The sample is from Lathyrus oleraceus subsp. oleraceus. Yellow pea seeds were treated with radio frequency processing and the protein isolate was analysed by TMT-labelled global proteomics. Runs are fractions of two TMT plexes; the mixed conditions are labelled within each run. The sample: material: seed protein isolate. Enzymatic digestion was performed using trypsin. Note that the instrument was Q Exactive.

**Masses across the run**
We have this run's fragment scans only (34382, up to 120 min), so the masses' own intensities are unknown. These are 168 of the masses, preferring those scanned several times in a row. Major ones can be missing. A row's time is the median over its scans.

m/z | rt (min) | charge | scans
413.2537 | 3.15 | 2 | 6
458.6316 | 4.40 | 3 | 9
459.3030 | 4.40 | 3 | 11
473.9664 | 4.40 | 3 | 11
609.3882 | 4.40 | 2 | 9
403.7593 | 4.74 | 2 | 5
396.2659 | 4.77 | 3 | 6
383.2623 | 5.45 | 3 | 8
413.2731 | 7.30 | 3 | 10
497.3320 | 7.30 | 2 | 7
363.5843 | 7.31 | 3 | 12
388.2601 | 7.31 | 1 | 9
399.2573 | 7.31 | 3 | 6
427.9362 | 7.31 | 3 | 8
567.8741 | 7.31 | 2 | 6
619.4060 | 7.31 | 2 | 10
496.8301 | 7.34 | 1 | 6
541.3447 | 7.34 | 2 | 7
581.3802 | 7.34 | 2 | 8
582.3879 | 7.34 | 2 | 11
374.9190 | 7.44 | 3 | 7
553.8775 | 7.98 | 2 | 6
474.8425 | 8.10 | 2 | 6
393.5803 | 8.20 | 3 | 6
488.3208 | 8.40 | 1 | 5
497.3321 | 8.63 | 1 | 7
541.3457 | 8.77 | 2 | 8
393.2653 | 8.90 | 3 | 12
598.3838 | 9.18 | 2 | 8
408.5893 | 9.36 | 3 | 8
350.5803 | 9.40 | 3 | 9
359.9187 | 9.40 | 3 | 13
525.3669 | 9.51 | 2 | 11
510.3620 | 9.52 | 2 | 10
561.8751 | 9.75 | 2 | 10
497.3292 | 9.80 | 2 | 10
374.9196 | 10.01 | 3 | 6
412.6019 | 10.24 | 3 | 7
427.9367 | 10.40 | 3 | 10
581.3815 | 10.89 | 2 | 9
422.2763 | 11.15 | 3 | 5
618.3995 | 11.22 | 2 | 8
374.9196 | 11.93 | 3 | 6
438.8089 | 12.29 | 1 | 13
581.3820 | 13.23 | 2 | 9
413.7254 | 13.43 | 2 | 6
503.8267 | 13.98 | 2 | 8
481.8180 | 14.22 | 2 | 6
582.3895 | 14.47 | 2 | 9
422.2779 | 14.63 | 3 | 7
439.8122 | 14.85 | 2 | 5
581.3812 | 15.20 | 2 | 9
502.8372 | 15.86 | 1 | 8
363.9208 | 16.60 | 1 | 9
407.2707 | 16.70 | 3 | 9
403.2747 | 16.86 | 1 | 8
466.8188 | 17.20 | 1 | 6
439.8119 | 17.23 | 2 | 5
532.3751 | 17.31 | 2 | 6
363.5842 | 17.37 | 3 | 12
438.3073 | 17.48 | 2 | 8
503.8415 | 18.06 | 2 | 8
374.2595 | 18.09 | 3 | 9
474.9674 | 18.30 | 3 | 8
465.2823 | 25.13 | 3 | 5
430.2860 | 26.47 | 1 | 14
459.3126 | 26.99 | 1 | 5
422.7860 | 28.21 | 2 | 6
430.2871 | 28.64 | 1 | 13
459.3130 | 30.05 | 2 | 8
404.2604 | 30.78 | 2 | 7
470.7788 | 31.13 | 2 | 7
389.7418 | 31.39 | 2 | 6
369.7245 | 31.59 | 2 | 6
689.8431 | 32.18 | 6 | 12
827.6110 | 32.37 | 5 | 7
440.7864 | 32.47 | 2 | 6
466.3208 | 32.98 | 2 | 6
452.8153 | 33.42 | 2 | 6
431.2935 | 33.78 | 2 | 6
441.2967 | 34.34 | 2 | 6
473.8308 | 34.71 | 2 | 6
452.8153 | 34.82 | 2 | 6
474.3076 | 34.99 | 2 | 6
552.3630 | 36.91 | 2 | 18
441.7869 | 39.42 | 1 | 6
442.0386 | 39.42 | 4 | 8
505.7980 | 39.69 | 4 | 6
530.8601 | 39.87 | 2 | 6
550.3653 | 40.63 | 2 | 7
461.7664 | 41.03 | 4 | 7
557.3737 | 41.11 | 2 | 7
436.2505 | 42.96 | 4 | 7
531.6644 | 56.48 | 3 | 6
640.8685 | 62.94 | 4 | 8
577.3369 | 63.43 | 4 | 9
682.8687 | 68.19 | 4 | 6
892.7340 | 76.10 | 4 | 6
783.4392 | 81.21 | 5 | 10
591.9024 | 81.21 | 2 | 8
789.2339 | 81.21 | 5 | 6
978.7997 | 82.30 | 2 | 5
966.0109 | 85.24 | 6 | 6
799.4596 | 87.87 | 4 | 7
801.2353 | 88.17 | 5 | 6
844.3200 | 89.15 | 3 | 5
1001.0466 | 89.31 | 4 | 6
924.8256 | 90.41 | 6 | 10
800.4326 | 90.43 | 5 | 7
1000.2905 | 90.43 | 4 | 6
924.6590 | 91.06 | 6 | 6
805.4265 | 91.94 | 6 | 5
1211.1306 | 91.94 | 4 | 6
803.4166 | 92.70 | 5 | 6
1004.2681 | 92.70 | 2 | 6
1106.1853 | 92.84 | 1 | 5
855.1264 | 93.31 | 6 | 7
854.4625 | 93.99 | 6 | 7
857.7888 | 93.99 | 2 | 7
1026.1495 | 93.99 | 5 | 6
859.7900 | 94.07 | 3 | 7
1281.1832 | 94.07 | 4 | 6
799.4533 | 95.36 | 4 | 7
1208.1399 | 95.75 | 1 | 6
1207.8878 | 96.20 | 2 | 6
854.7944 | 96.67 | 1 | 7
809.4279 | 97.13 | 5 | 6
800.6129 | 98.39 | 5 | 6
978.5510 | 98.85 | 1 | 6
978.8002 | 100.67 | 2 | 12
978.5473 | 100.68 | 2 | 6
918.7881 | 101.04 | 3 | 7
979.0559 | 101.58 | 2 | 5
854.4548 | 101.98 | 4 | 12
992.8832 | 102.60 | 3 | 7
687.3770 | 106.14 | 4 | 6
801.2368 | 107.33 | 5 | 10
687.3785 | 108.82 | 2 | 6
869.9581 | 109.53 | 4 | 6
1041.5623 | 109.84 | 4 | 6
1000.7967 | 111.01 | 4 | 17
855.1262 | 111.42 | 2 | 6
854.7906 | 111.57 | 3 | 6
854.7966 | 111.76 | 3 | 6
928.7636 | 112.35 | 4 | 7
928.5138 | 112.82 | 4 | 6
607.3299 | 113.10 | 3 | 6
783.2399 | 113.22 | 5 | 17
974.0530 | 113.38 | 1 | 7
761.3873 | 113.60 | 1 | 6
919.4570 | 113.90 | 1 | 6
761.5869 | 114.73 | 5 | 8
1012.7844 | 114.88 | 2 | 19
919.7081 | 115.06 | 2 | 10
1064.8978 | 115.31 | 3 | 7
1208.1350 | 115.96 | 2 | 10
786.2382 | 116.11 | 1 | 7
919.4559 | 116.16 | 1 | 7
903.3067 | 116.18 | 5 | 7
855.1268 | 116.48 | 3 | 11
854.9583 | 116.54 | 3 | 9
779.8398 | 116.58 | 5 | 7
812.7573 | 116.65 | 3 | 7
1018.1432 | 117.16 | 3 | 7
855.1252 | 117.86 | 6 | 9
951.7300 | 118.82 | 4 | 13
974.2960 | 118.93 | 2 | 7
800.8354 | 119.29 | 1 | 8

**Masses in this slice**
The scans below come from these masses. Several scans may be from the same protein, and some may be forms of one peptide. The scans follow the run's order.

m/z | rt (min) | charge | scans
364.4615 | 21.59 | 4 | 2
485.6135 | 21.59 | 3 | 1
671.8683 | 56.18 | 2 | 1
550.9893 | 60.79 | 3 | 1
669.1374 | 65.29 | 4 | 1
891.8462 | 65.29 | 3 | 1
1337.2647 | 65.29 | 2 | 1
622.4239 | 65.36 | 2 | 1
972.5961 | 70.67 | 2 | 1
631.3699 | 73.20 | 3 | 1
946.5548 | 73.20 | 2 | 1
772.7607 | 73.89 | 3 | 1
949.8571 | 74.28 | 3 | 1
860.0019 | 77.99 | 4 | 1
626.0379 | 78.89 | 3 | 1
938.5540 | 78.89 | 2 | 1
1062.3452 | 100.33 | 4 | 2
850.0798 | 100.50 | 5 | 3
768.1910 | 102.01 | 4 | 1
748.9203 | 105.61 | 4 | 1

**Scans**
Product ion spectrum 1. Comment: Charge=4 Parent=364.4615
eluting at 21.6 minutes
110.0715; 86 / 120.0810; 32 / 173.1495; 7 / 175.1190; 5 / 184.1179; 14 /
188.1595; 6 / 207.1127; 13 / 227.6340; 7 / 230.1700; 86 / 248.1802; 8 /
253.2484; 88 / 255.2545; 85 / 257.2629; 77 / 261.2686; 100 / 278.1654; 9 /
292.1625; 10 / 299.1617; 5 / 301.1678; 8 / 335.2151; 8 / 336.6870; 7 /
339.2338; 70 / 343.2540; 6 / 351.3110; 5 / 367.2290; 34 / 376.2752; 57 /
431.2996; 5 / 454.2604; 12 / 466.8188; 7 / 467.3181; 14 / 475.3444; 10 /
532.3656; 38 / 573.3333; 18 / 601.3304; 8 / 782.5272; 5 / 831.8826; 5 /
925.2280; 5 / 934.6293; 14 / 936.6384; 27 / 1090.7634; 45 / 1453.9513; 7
Proposed peptide: (tmt)-HSFANHGVK(tmt)
Assignment confidence: confident, 99%
Identified fragments:
- 110.0715: immonium H
- 120.0810: immonium F
- 184.1179: b1++
- 227.6340: b2++
- 230.1700: tag ion
- 292.1625: b3-H2O++
- 301.1678: b3++
- 335.2151: y4++
- 336.6870: b4++
- 339.2338: a1+
- 367.2290: b1+
- 376.2752: y1+
- 454.2604: b2+
- 475.3444: y2+
- 532.3656: y3+
- 573.3333: a3+
- 601.3304: b3+

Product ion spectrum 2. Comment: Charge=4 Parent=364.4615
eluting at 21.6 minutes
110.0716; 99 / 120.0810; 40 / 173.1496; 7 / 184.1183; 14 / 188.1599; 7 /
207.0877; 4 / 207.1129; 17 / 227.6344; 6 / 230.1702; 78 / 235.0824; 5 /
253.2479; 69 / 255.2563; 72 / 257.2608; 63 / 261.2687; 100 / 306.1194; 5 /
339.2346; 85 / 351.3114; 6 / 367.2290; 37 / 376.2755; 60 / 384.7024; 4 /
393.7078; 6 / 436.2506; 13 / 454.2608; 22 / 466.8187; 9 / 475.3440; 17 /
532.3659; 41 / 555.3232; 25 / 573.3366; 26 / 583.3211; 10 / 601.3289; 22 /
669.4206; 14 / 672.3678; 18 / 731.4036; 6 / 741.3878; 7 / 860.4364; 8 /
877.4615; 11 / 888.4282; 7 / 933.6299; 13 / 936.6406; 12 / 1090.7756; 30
The same precursor as scan 1 and at about the same time. The peaks in common include scan 1's b1+, b1++, b2+, b2++, b3+, y1+, y2+ and y3+.
Proposed peptide: (tmt)-HSFANHGVK(tmt)
Assignment confidence: confident, 99%
Identified fragments:
- 110.0716: immonium H
- 120.0810: immonium F
- 184.1183: b1++
- 227.6344: b2++
- 230.1702: tag ion
- 339.2346: a1+
- 367.2290: b1+
- 376.2755: y1+
- 384.7024: b5-H2O++
- 393.7078: b5++
- 436.2506: b2-H2O+
- 454.2608: b2+
- 475.3440: y2+
- 532.3659: y3+
- 573.3366: a3+
- 583.3211: b3-H2O+
- 601.3289: b3+
- 669.4206: y4+
- 672.3678: b4+

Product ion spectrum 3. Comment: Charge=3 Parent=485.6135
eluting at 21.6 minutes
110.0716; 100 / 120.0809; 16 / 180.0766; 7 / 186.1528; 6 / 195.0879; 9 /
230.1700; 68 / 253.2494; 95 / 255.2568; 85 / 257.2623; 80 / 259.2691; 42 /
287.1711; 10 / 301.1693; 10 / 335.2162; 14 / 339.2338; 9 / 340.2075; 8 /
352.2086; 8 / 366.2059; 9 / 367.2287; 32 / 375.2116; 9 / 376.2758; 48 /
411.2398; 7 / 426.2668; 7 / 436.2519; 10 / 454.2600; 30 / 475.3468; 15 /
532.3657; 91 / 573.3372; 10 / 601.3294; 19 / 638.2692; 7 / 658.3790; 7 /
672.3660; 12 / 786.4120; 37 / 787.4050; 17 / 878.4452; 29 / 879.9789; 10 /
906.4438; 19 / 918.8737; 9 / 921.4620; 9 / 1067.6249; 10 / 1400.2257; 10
The same neutral mass as scan 1, at another charge and at about the same time. Recurring here: scan 1's b1+, b2+, b3+, b3++, y1+, y2+, y3+ and y4++.
Proposed peptide: (tmt)-HSFANHGVK(tmt)
Assignment confidence: confident, 99%
Identified fragments:
- 110.0716: immonium H
- 120.0809: immonium F
- 195.0879: int. HG
- 230.1700: tag ion
- 301.1693: b3++
- 335.2162: y4++
- 339.2338: a1+
- 367.2287: b1+
- 376.2758: y1+
- 426.2668: a2+
- 436.2519: b2-H2O+
- 454.2600: b2+
- 475.3468: y2+
- 532.3657: y3+
- 573.3372: a3+
- 601.3294: b3+
- 672.3660: b4+
- 786.4120: b5+
- 906.4438: b6-NH3+

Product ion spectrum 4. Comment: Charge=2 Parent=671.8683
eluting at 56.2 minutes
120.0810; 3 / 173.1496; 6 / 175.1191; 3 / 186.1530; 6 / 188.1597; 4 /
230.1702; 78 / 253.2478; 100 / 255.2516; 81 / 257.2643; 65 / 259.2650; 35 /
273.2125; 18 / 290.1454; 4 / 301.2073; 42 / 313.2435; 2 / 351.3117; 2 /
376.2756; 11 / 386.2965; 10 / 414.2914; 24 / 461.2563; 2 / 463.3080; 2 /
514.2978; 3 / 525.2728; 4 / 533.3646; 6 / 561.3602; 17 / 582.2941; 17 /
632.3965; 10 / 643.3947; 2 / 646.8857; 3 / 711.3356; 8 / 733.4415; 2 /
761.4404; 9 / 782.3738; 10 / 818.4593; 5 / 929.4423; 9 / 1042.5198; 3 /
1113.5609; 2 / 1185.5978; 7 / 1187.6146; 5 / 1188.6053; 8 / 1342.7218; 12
Proposed peptide: [+229.1629]-AIFAEGC[+45.9877]K[+229.1629]
Assignment confidence: probable, 90%
Identified fragments:
- 120.0810: immonium F
- 230.1702: tag ion
- 273.2125: a1+
- 301.2073: b1+
- 376.2756: y1+
- 386.2965: a2+
- 414.2914: b2+
- 525.2728: y2+
- 533.3646: a3+
- 561.3602: b3+
- 582.2941: y3+
- 632.3965: b4+
- 711.3356: y4+
- 733.4415: a5+
- 761.4404: b5+
- 782.3738: y5+
- 818.4593: b6+
- 929.4423: y6+
- 1042.5198: y7+
- 1342.7218: parent+

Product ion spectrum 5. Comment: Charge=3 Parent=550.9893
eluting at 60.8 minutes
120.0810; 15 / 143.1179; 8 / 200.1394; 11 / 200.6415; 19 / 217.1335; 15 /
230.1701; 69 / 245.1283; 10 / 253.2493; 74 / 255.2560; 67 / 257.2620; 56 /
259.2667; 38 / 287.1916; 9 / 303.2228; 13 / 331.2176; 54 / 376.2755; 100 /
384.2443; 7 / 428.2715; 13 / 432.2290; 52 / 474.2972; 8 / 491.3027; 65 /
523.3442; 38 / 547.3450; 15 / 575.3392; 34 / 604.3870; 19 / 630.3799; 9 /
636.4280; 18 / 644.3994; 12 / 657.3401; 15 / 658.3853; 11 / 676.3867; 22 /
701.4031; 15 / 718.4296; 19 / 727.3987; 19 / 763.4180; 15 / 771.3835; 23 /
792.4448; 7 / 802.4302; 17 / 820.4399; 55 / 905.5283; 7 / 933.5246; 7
Proposed peptide: (tmt)-TPFTSGLNLDK(tmt)
Assignment confidence: confident, 99%
Identified fragments:
- 120.0810: immonium F
- 217.1335: int. PF-CO
- 230.1701: tag ion
- 245.1283: int. PF
- 303.2228: a1+
- 331.2176: b1+
- 376.2755: y1+
- 428.2715: b2+
- 491.3027: y2+
- 547.3450: a3+
- 575.3392: b3+
- 604.3870: y3+
- 676.3867: b4+
- 701.4031: y4-NH3+
- 718.4296: y4+
- 763.4180: b5+
- 792.4448: a6+
- 802.4302: b6-H2O+
- 820.4399: b6+
- 905.5283: a7+
- 933.5246: b7+

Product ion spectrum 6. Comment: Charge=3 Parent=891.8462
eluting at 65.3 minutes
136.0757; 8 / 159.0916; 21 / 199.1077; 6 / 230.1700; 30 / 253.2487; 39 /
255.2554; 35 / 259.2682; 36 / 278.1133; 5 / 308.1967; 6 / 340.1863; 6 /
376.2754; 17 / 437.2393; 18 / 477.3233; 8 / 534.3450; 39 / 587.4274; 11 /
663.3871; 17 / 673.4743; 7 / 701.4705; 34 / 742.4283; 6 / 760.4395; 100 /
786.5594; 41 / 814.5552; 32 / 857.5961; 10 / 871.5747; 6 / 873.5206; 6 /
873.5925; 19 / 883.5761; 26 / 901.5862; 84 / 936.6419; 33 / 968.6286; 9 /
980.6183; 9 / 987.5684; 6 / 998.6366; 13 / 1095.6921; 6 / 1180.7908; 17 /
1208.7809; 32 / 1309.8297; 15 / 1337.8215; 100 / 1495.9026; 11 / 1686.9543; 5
Proposed peptide: (tmt)-K(tmt)NISPPLEWYNLPEGTK(tmt)
Assignment confidence: confident, 99%
Identified fragments:
- 136.0757: immonium Y
- 159.0916: immonium W
- 230.1700: tag ion
- 278.1133: int. YN
- 308.1967: int. PPL
- 340.1863: int. PLE
- 376.2754: y1+
- 437.2393: int. PPLE
- 477.3233: y2+
- 534.3450: y3+
- 587.4274: b1+
- 663.3871: y4+
- 673.4743: a2+
- 701.4705: b2+
- 742.4283: y5-H2O+
- 760.4395: y5+
- 786.5594: a3+
- 814.5552: b3+
- 873.5206: y6+
- 873.5925: a4+
- 883.5761: b4-H2O+
- 901.5862: b4+
- 987.5684: y7+
- 998.6366: b5+
- 1095.6921: b6+
- 1208.7809: b7+
- 1309.8297: a8+
- 1337.8215: b8+
- 1686.9543: b10+

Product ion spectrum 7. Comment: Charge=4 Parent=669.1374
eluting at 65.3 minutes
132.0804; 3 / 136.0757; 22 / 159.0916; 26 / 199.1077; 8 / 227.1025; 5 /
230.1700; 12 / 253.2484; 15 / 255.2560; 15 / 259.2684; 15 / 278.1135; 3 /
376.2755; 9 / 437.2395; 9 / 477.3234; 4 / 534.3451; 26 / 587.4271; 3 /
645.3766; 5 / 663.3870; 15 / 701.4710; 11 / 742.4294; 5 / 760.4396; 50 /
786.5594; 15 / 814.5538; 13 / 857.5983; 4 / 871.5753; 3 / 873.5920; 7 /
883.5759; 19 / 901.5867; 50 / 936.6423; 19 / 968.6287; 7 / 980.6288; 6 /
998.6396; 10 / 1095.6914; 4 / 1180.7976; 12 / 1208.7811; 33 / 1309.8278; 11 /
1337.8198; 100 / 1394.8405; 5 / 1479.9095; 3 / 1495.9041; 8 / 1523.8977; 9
Same neutral mass as scan 6, at another charge and at about the same time. The peaks in common include scan 6's b6+, b7+, b8+, y1+, y2+, y3+, y4+ and y5+.
Proposed peptide: (tmt)-K(tmt)NISPPLEWYNLPEGTK(tmt)
Assignment confidence: confident, 99%
Identified fragments:
- 136.0757: immonium Y
- 159.0916: immonium W
- 199.1077: int. PE-CO
- 227.1025: int. PE
- 230.1700: tag ion
- 278.1135: int. YN
- 376.2755: y1+
- 437.2395: int. PPLE
- 477.3234: y2+
- 534.3451: y3+
- 587.4271: b1+
- 645.3766: y4-H2O+
- 663.3870: y4+
- 701.4710: b2+
- 742.4294: y5-H2O+
- 760.4396: y5+
- 786.5594: a3+
- 814.5538: b3+
- 873.5920: a4+
- 883.5759: b4-H2O+
- 901.5867: b4+
- 980.6288: b5-H2O+
- 998.6396: b5+
- 1095.6914: b6+
- 1208.7811: b7+
- 1309.8278: a8+
- 1337.8198: b8+
- 1495.9041: a9+
- 1523.8977: b9+

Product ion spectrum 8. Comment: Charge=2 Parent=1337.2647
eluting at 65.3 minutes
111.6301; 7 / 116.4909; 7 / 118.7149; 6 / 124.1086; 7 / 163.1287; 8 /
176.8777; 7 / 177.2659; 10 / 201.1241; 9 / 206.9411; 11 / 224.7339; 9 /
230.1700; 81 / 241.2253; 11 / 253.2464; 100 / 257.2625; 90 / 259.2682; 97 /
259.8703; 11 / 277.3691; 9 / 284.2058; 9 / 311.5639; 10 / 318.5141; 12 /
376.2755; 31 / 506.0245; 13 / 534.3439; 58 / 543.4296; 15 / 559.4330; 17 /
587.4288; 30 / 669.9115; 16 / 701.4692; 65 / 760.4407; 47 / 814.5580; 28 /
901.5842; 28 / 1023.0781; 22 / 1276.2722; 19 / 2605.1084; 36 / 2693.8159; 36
Same neutral mass as scan 6, at another charge and at about the same time. Shared peaks include scan 6's b1+, b2+, b3+, b4+, y1+, y3+ and y5+.
Proposed peptide: (tmt)-K(tmt)NISPPLEWYNLPEGTK(tmt)
Assignment confidence: probable, 90%
Identified fragments:
- 230.1700: tag ion
- 376.2755: y1+
- 534.3439: y3+
- 559.4330: a1+
- 587.4288: b1+
- 701.4692: b2+
- 760.4407: y5+
- 814.5580: b3+
- 901.5842: b4+

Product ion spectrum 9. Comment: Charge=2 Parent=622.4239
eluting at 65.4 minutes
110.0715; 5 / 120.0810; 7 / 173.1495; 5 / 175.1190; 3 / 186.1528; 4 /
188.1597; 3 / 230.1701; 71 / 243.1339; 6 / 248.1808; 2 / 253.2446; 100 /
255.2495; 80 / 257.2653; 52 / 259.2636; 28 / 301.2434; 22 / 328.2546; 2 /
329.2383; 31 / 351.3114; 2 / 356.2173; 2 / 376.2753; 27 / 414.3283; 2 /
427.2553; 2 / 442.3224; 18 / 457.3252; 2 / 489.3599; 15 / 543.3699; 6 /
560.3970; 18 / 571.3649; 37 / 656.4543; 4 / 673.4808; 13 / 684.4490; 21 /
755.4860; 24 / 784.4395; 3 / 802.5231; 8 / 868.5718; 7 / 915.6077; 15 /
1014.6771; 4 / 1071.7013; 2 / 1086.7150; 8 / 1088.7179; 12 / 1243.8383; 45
Proposed peptide: (tmt)-VLELALK(tmt)
Assignment confidence: confident, 99%
Identified fragments:
- 230.1701: tag ion
- 301.2434: a1+
- 329.2383: b1+
- 356.2173: int. LEL
- 376.2753: y1+
- 414.3283: a2+
- 427.2553: int. LELA
- 442.3224: b2+
- 489.3599: y2+
- 543.3699: a3+
- 560.3970: y3+
- 571.3649: b3+
- 656.4543: y4-NH3+
- 673.4808: y4+
- 684.4490: b4+
- 755.4860: b5+
- 802.5231: y5+
- 868.5718: b6+
- 915.6077: y6+
- 1243.8383: parent+

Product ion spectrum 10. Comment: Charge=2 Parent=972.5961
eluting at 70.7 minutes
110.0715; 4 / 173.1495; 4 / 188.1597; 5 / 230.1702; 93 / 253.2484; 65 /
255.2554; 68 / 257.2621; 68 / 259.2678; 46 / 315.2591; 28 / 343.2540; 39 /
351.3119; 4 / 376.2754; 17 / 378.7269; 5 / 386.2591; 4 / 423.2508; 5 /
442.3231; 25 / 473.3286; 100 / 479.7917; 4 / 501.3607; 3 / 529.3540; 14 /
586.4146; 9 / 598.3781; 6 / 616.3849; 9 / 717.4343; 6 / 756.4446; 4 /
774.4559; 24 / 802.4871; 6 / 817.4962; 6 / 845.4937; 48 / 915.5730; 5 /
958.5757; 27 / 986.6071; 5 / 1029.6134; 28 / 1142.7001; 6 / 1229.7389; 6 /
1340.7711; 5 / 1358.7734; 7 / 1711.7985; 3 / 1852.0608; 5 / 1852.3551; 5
Proposed peptide: (tmt)-IVSSTGALALSEIPK(tmt)
Assignment confidence: confident, 99%
Identified fragments:
- 230.1702: tag ion
- 315.2591: a1+
- 343.2540: b1+
- 376.2754: y1+
- 442.3231: b2+
- 473.3286: y2+
- 501.3607: a3+
- 529.3540: b3+
- 586.4146: y3+
- 598.3781: b4-H2O+
- 616.3849: b4+
- 717.4343: b5+
- 756.4446: b6-H2O+
- 774.4559: b6+
- 802.4871: y5+
- 817.4962: a7+
- 845.4937: b7+
- 915.5730: y6+
- 958.5757: b8+
- 986.6071: y7+
- 1029.6134: b9+
- 1142.7001: b10+
- 1229.7389: b11+
- 1340.7711: b12-H2O+
- 1358.7734: b12+

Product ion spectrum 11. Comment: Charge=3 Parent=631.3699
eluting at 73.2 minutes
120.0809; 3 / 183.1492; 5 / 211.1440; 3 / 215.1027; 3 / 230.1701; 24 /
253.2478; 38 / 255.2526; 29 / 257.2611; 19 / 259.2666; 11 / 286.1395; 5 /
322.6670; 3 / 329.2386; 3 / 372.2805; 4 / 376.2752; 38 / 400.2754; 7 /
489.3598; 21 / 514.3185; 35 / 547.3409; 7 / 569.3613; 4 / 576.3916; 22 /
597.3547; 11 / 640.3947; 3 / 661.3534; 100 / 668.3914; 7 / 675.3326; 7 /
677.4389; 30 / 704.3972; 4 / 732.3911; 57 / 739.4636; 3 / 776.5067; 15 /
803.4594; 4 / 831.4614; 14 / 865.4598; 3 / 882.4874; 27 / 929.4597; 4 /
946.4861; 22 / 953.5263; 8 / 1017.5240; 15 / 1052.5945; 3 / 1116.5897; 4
Proposed peptide: (tmt)-GINM(ox)AVDAVVTSLK(tmt)
Assignment confidence: confident, 99%
Identified fragments:
- 215.1027: int. VD
- 230.1701: tag ion
- 286.1395: int. AVD
- 372.2805: a2+
- 376.2752: y1+
- 400.2754: b2+
- 489.3598: y2+
- 514.3185: b3+
- 576.3916: y3+
- 597.3547: b4-CH4SO+
- 661.3534: b4+
- 668.3914: b5-CH4SO+
- 677.4389: y4+
- 704.3972: a5+
- 732.3911: b5+
- 776.5067: y5+
- 803.4594: y13++
- 831.4614: b6+
- 882.4874: b7-CH4SO+
- 929.4597: b7-NH3+
- 946.4861: b7+
- 953.5263: b8-CH4SO+
- 1017.5240: b8+
- 1052.5945: b9-CH4SO+
- 1116.5897: b9+

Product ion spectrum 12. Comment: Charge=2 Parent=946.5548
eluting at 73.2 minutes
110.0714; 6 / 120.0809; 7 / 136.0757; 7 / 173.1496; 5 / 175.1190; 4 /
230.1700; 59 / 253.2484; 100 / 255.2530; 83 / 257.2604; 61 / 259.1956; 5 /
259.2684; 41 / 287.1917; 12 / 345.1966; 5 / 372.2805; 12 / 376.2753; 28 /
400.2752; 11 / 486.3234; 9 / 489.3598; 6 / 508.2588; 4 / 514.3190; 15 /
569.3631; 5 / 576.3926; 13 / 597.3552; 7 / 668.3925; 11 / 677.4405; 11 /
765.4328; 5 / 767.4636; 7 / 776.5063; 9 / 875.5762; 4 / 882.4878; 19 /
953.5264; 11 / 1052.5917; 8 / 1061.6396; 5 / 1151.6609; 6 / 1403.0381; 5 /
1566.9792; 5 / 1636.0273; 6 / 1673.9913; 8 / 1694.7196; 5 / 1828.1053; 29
Same neutral mass as scan 11, at another charge and at about the same time. Recurring here: that scan's b2+, b3+, y1+, y2+, y3+, y4+ and y5+.
Proposed peptide: (tmt)-GINM(ox)AVDAVVTSLK(tmt)
Assignment confidence: confident, 99%
Identified fragments:
- 230.1700: tag ion
- 259.1956: a1+
- 287.1917: b1+
- 372.2805: a2+
- 376.2753: y1+
- 400.2752: b2+
- 486.3234: a3+
- 489.3598: y2+
- 514.3190: b3+
- 576.3926: y3+
- 597.3552: b4-CH4SO+
- 668.3925: b5-CH4SO+
- 677.4405: y4+
- 767.4636: b6-CH4SO+
- 776.5063: y5+
- 875.5762: y6+
- 882.4878: b7-CH4SO+
- 953.5264: b8-CH4SO+
- 1052.5917: b9-CH4SO+
- 1061.6396: y8+
- 1151.6609: b10-CH4SO+

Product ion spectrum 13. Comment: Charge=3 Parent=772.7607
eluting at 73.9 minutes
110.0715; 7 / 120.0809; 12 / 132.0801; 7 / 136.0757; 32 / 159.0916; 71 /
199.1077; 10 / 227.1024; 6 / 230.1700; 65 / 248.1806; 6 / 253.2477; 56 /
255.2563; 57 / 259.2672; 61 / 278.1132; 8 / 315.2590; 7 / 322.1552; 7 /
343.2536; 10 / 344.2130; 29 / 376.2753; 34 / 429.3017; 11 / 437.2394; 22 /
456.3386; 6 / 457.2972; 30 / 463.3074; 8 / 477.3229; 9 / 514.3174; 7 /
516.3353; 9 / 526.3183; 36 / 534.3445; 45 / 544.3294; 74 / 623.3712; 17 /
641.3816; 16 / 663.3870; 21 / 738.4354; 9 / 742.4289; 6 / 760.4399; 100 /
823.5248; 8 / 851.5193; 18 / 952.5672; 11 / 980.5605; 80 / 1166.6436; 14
Against scan 8, this peptide measures about 357.25 Da lighter. The peaks in common include scan 8's y1+, y3+ and y5+. Moved by the same mass: that scan's b2+ to 344.2130 (b1+ here), b3+ to 457.2972 (b2+ here), b4+ to 544.3294 (b3+ here).
Proposed peptide: (tmt)-NISPPLEWYNLPEGTK(tmt)
Assignment confidence: confident, 99%
Identified fragments:
- 136.0757: immonium Y
- 159.0916: immonium W
- 199.1077: int. PE-CO
- 227.1024: int. PE
- 230.1700: tag ion
- 278.1132: int. YN
- 344.2130: b1+
- 376.2753: y1+
- 429.3017: a2+
- 437.2394: int. PPLE
- 457.2972: b2+
- 477.3229: y2+
- 516.3353: a3+
- 526.3183: b3-H2O+
- 534.3445: y3+
- 544.3294: b3+
- 623.3712: b4-H2O+
- 641.3816: b4+
- 663.3870: y4+
- 738.4354: b5+
- 742.4289: y5-H2O+
- 760.4399: y5+
- 823.5248: a6+
- 851.5193: b6+
- 952.5672: a7+
- 980.5605: b7+
- 1166.6436: b8+

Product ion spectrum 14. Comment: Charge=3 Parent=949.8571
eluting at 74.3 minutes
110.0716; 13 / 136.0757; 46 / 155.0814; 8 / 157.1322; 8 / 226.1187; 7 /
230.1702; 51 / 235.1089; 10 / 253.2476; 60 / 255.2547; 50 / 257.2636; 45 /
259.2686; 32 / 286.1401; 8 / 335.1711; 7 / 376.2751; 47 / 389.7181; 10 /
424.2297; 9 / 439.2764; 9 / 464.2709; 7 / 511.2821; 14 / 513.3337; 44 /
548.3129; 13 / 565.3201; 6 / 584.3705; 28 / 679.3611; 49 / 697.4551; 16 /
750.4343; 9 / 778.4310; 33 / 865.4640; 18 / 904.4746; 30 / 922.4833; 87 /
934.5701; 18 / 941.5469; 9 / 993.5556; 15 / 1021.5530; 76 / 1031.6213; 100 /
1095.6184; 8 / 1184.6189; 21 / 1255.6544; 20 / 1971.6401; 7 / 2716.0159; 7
Proposed peptide: (tmt)-FSTNVSGVYAIGDVIPGPM(ox)LAHK(tmt)
Assignment confidence: confident, 99%
Identified fragments:
- 110.0716: immonium H
- 136.0757: immonium Y
- 155.0814: int. PG
- 230.1702: tag ion
- 235.1089: int. YA
- 286.1401: int. IGD
- 376.2751: y1+
- 464.2709: b2+
- 513.3337: y2+
- 548.3129: y8++
- 565.3201: b3+
- 584.3705: y3+
- 679.3611: b4+
- 697.4551: y4+
- 750.4343: a5+
- 778.4310: b5+
- 865.4640: b6+
- 904.4746: b7-H2O+
- 922.4833: b7+
- 934.5701: y7-CH4SO+
- 941.5469: y6+
- 993.5556: a8+
- 1021.5530: b8+
- 1031.6213: y8-CH4SO+
- 1095.6184: y8+
- 1184.6189: b9+
- 1255.6544: b10+

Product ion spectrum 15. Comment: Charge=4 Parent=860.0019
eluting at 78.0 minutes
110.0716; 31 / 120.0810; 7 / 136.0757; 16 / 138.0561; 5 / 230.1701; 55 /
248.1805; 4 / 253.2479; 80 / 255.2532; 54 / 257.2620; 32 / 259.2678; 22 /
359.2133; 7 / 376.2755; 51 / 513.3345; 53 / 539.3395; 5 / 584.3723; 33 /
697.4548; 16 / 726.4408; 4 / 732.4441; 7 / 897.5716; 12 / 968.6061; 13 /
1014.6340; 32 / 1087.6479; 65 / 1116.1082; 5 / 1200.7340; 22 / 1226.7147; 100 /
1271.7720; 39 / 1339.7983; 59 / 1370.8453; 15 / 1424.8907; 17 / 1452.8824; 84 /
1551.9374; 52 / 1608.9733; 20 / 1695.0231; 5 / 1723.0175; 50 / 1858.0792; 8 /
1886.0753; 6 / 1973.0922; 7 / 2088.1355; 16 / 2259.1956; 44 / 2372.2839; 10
Proposed peptide: (tmt)-K(tmt)SGLQDLAVLTGGQLITEDLGHNLEK(tmt)
Assignment confidence: possible, 60%
Identified fragments:
- 110.0716: immonium H
- 230.1701: tag ion
- 376.2755: y1+
- 732.4441: y4+
- 1087.6479: b6+
- 1200.7340: b7+
- 1271.7720: b8+
- 1370.8453: b9+

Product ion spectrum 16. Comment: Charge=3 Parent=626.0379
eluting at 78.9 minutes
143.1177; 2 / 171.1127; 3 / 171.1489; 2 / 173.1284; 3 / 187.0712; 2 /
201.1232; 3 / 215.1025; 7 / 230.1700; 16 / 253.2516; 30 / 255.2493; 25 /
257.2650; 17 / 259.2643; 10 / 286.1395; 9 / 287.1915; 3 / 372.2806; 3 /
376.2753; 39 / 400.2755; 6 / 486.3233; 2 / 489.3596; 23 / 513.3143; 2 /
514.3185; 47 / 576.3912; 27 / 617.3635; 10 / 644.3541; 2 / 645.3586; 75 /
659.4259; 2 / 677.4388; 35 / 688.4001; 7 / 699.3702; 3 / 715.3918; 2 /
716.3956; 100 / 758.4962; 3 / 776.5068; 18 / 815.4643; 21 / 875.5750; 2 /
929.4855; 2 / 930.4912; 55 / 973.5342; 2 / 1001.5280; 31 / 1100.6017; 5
Relative to scan 11, the neutral mass is about 16.00 Da lighter. Recurring here: that scan's b2+, b3+, y1+, y2+, y3+, y4+ and y5+. Moved by the same mass: scan 11's b4+ to 645.3586, b5+ to 716.3956, b6+ to 815.4643, b7+ to 930.4912, b8+ to 1001.5280.
Proposed peptide: (tmt)-GINMAVDAVVTSLK(tmt)
Assignment confidence: confident, 99%
Identified fragments:
- 143.1177: int. AV-CO
- 171.1127: int. AV
- 173.1284: int. VT-CO
- 187.0712: int. DA
- 201.1232: int. VT
- 215.1025: int. VD
- 230.1700: tag ion
- 286.1395: int. AVD
- 287.1915: b1+
- 372.2806: a2+
- 376.2753: y1+
- 400.2755: b2+
- 486.3233: a3+
- 489.3596: y2+
- 514.3185: b3+
- 576.3912: y3+
- 617.3635: a4+
- 645.3586: b4+
- 659.4259: y4-H2O+
- 677.4388: y4+
- 688.4001: a5+
- 699.3702: b5-NH3+
- 716.3956: b5+
- 758.4962: y5-H2O+
- 776.5068: y5+
- 815.4643: b6+
- 875.5750: y6+
- 930.4912: b7+
- 973.5342: a8+
- 1001.5280: b8+
- 1100.6017: b9+

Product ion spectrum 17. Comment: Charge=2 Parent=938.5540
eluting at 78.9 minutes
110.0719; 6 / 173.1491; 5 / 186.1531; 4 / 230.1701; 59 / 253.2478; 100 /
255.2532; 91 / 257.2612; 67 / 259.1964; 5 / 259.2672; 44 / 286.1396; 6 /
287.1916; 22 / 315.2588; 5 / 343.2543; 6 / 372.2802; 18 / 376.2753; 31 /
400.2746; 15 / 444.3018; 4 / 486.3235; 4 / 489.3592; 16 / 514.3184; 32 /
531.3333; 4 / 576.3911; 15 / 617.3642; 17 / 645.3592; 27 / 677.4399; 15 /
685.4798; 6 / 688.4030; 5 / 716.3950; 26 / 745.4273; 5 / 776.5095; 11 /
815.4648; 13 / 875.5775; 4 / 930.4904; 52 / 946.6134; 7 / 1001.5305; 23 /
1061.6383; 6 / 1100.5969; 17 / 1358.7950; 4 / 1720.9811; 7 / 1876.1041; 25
The same neutral mass as scan 16, at another charge and at about the same time. Shared peaks include that scan's b8+, b9+, y1+, y2+, y3+, y4+, y5+ and y6+.
Proposed peptide: (tmt)-GINMAVDAVVTSLK(tmt)
Assignment confidence: confident, 99%
Identified fragments:
- 230.1701: tag ion
- 259.1964: a1+
- 286.1396: int. AVD
- 287.1916: b1+
- 372.2802: a2+
- 376.2753: y1+
- 400.2746: b2+
- 486.3235: a3+
- 489.3592: y2+
- 514.3184: b3+
- 576.3911: y3+
- 617.3642: a4+
- 645.3592: b4+
- 677.4399: y4+
- 688.4030: a5+
- 716.3950: b5+
- 776.5095: y5+
- 815.4648: b6+
- 875.5775: y6+
- 930.4904: b7+
- 946.6134: y7+
- 1001.5305: b8+
- 1061.6383: y8+
- 1100.5969: b9+
- 1876.1041: parent+

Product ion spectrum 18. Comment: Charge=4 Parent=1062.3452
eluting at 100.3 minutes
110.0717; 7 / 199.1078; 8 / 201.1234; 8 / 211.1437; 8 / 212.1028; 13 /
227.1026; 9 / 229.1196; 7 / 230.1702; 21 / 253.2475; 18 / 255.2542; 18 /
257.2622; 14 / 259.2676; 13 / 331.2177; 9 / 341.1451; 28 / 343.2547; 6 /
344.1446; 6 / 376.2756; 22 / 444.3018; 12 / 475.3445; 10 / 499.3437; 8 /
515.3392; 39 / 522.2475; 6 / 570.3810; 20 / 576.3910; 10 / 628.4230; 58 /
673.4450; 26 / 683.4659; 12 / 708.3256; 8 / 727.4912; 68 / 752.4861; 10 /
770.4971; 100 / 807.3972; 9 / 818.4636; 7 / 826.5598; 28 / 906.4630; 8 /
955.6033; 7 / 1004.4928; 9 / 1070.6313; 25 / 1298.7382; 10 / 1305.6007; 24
Proposed peptide: (tmt)-TLAIVVEDIDAPEPNEPLVPWTHWVVVNIPPTVK(tmt)
Assignment confidence: probable, 90%
Identified fragments:
- 110.0717: immonium H
- 199.1078: int. PT
- 201.1234: int. TV
- 211.1437: int. PL
- 212.1028: int. PN
- 227.1026: int. PE
- 229.1196: int. VE
- 230.1702: tag ion
- 331.2177: b1+
- 341.1451: int. EPN
- 344.1446: int. VED
- 376.2756: y1+
- 444.3018: b2+
- 475.3445: y2+
- 515.3392: b3+
- 522.2475: int. PWTH
- 576.3910: y3+
- 628.4230: b4+
- 673.4450: y4+
- 708.3256: int. PWTHW
- 727.4912: b5+
- 752.4861: y5-H2O+
- 770.4971: y5+
- 807.3972: int. PWTHWV
- 826.5598: b6+
- 955.6033: b7+
- 1070.6313: b8+
- 1298.7382: b10+

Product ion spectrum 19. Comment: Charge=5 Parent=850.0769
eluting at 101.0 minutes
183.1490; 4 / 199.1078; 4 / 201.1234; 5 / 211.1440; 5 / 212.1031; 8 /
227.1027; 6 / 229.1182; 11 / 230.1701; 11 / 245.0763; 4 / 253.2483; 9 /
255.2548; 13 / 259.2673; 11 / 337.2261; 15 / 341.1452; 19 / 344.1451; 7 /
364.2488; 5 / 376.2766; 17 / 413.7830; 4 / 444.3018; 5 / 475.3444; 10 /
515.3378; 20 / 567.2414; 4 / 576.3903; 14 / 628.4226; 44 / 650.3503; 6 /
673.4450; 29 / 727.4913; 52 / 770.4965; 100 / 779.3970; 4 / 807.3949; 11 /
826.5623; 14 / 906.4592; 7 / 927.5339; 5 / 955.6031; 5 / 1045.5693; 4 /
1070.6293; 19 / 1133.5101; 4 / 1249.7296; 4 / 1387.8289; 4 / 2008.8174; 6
Same neutral mass as scan 18, in a different charge state. Shared peaks include scan 18's b6+, b7+, b8+, y1+, y2+, y3+, y4+ and y5+.
Proposed peptide: (tmt)-TLAIVVEDIDAPEPNEPLVPWTHWVVVNIPPTVK(tmt)
Assignment confidence: probable, 90%
Identified fragments:
- 183.1490: int. PL-CO
- 199.1078: int. PT
- 201.1234: int. TV
- 211.1440: int. PL
- 212.1031: int. PN
- 227.1027: int. PE
- 229.1182: int. VE
- 230.1701: tag ion
- 245.0763: int. ED
- 337.2261: y4++
- 341.1452: int. EPN
- 344.1451: int. VED
- 376.2766: y1+
- 444.3018: b2+
- 475.3444: y2+
- 515.3378: b3+
- 567.2414: int. PEPNE
- 576.3903: y3+
- 628.4226: b4+
- 650.3503: int. PNEPLV
- 673.4450: y4+
- 727.4913: b5+
- 770.4965: y5+
- 807.3949: int. PWTHWV
- 826.5623: b6+
- 955.6031: b7+
- 1070.6293: b8+

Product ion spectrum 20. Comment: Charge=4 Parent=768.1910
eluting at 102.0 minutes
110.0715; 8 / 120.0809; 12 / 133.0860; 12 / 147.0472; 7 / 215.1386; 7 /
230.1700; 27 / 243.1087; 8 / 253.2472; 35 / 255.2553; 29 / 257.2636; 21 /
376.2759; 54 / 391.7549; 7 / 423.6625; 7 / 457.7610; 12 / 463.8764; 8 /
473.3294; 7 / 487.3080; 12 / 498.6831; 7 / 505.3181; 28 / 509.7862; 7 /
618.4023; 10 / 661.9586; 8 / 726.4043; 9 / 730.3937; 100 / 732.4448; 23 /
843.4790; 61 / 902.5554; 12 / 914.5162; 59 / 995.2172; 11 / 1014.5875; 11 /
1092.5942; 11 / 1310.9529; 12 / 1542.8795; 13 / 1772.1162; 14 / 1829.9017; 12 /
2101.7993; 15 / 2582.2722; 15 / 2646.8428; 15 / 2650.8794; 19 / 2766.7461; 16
Proposed peptide: (tmt)-SGLQDLAVLTGGQLITEELGLNLEK(tmt)
Assignment confidence: probable, 90%
Identified fragments:
- 215.1386: int. LT
- 230.1700: tag ion
- 243.1087: int. GGQ
- 376.2759: y1+
- 487.3080: b3+
- 505.3181: y2+
- 618.4023: y3+
- 730.3937: b5+
- 732.4448: y4+
- 843.4790: b6+
- 902.5554: y6+
- 914.5162: b7+

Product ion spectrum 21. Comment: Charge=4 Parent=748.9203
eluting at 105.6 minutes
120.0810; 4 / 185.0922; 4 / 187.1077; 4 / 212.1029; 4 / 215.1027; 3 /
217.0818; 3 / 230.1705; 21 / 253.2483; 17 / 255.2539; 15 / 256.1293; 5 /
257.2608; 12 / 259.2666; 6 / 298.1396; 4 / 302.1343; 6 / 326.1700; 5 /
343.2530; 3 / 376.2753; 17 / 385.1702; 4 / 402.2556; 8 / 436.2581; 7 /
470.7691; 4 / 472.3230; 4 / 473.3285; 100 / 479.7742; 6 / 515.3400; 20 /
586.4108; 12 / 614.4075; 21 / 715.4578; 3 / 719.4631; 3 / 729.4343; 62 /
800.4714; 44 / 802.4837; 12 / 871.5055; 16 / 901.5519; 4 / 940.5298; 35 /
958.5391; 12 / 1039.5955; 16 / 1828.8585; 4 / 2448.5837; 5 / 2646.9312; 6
Proposed peptide: (tmt)-TALVDAASVSSLMTTTEAIVSELPK(tmt)
Assignment confidence: confident, 99%
Identified fragments:
- 187.1077: int. SV
- 215.1027: int. VD
- 217.0818: int. SE
- 230.1705: tag ion
- 302.1343: int. TEA
- 376.2753: y1+
- 402.2556: b2+
- 473.3285: y2+
- 515.3400: b3+
- 586.4108: y3+
- 614.4075: b4+
- 715.4578: y4+
- 729.4343: b5+
- 800.4714: b6+
- 802.4837: y5+
- 871.5055: b7+
- 901.5519: y6+
- 940.5298: b8-H2O+
- 958.5391: b8+
- 1039.5955: b9-H2O+

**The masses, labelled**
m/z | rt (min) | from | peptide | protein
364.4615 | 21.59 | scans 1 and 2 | (tmt)-HSFANHGVK(tmt) | LPD
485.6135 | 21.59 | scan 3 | (tmt)-HSFANHGVK(tmt) | LPD
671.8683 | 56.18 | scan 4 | [+229.1629]-AIFAEGC[+45.9877]K[+229.1629] | Chaperonin CPN60-2, mitochondrial (A0A9D5ABC0)
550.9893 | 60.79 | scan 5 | (tmt)-TPFTSGLNLDK(tmt) | LPD
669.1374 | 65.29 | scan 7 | (tmt)-K(tmt)NISPPLEWYNLPEGTK(tmt) | Uncharacterized protein (A0A9D5A3S9)
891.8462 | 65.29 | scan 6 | (tmt)-K(tmt)NISPPLEWYNLPEGTK(tmt) | Uncharacterized protein (A0A9D5A3S9)
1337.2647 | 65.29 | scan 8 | (tmt)-K(tmt)NISPPLEWYNLPEGTK(tmt) | Uncharacterized protein (A0A9D5A3S9)
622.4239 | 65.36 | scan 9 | (tmt)-VLELALK(tmt) | Chaperonin CPN60-2, mitochondrial (A0A9D5ABC0)
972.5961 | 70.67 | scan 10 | (tmt)-IVSSTGALALSEIPK(tmt) | LPD
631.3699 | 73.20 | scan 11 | (tmt)-GINM(ox)AVDAVVTSLK(tmt) | Chaperonin CPN60-2, mitochondrial (A0A9D5ABC0)
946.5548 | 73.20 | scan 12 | (tmt)-GINM(ox)AVDAVVTSLK(tmt) | Chaperonin CPN60-2, mitochondrial (A0A9D5ABC0)
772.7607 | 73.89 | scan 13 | (tmt)-NISPPLEWYNLPEGTK(tmt) | Uncharacterized protein (A0A9D5A3S9)
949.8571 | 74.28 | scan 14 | (tmt)-FSTNVSGVYAIGDVIPGPM(ox)LAHK(tmt) | LPD
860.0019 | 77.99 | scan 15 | (tmt)-K(tmt)SGLQDLAVLTGGQLITEDLGHNLEK(tmt) (uncertain) | Chaperonin CPN60-2, mitochondrial (A0A9D5ABC0), if the peptide is right
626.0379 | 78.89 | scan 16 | (tmt)-GINMAVDAVVTSLK(tmt) | Chaperonin CPN60-2, mitochondrial (A0A9D5ABC0)
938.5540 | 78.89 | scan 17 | (tmt)-GINMAVDAVVTSLK(tmt) | Chaperonin CPN60-2, mitochondrial (A0A9D5ABC0)
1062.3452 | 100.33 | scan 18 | (tmt)-TLAIVVEDIDAPEPNEPLVPWTHWVVVNIPPTVK(tmt) | Uncharacterized protein (A0A9D5A3S9)
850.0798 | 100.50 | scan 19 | (tmt)-TLAIVVEDIDAPEPNEPLVPWTHWVVVNIPPTVK(tmt) | Uncharacterized protein (A0A9D5A3S9)
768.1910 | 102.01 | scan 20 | (tmt)-SGLQDLAVLTGGQLITEELGLNLEK(tmt) | a variant or close relative of Chaperonin CPN60-2, mitochondrial (A0A9D5ABC0)
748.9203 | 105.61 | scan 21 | (tmt)-TALVDAASVSSLMTTTEAIVSELPK(tmt) | a variant or close relative of Chaperonin CPN60-2, mitochondrial (A0A9D5ABC0)

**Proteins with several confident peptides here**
- Scans 1, 2, 3, 5, 10 and 14: 4 peptides of Dihydrolipoyl dehydrogenase, mitochondrial (LPD, P31023). These scans cover residues 99-107, 195-209, 309-319 and 336-358 of its 501 residues.
- Scans 4, 9, 11, 12, 16, 17, 20 and 21: 5 peptides of Chaperonin CPN60-2, mitochondrial (KIW84_064624, A0A9D5ABC0) or of its close relatives. Scan 15 may belong here too.
- Scans 6, 7, 8, 13, 18 and 19: 3 peptides of Uncharacterized protein (KIW84_076665, A0A9D5A3S9). These scans cover residues 35-85 of its 169 residues.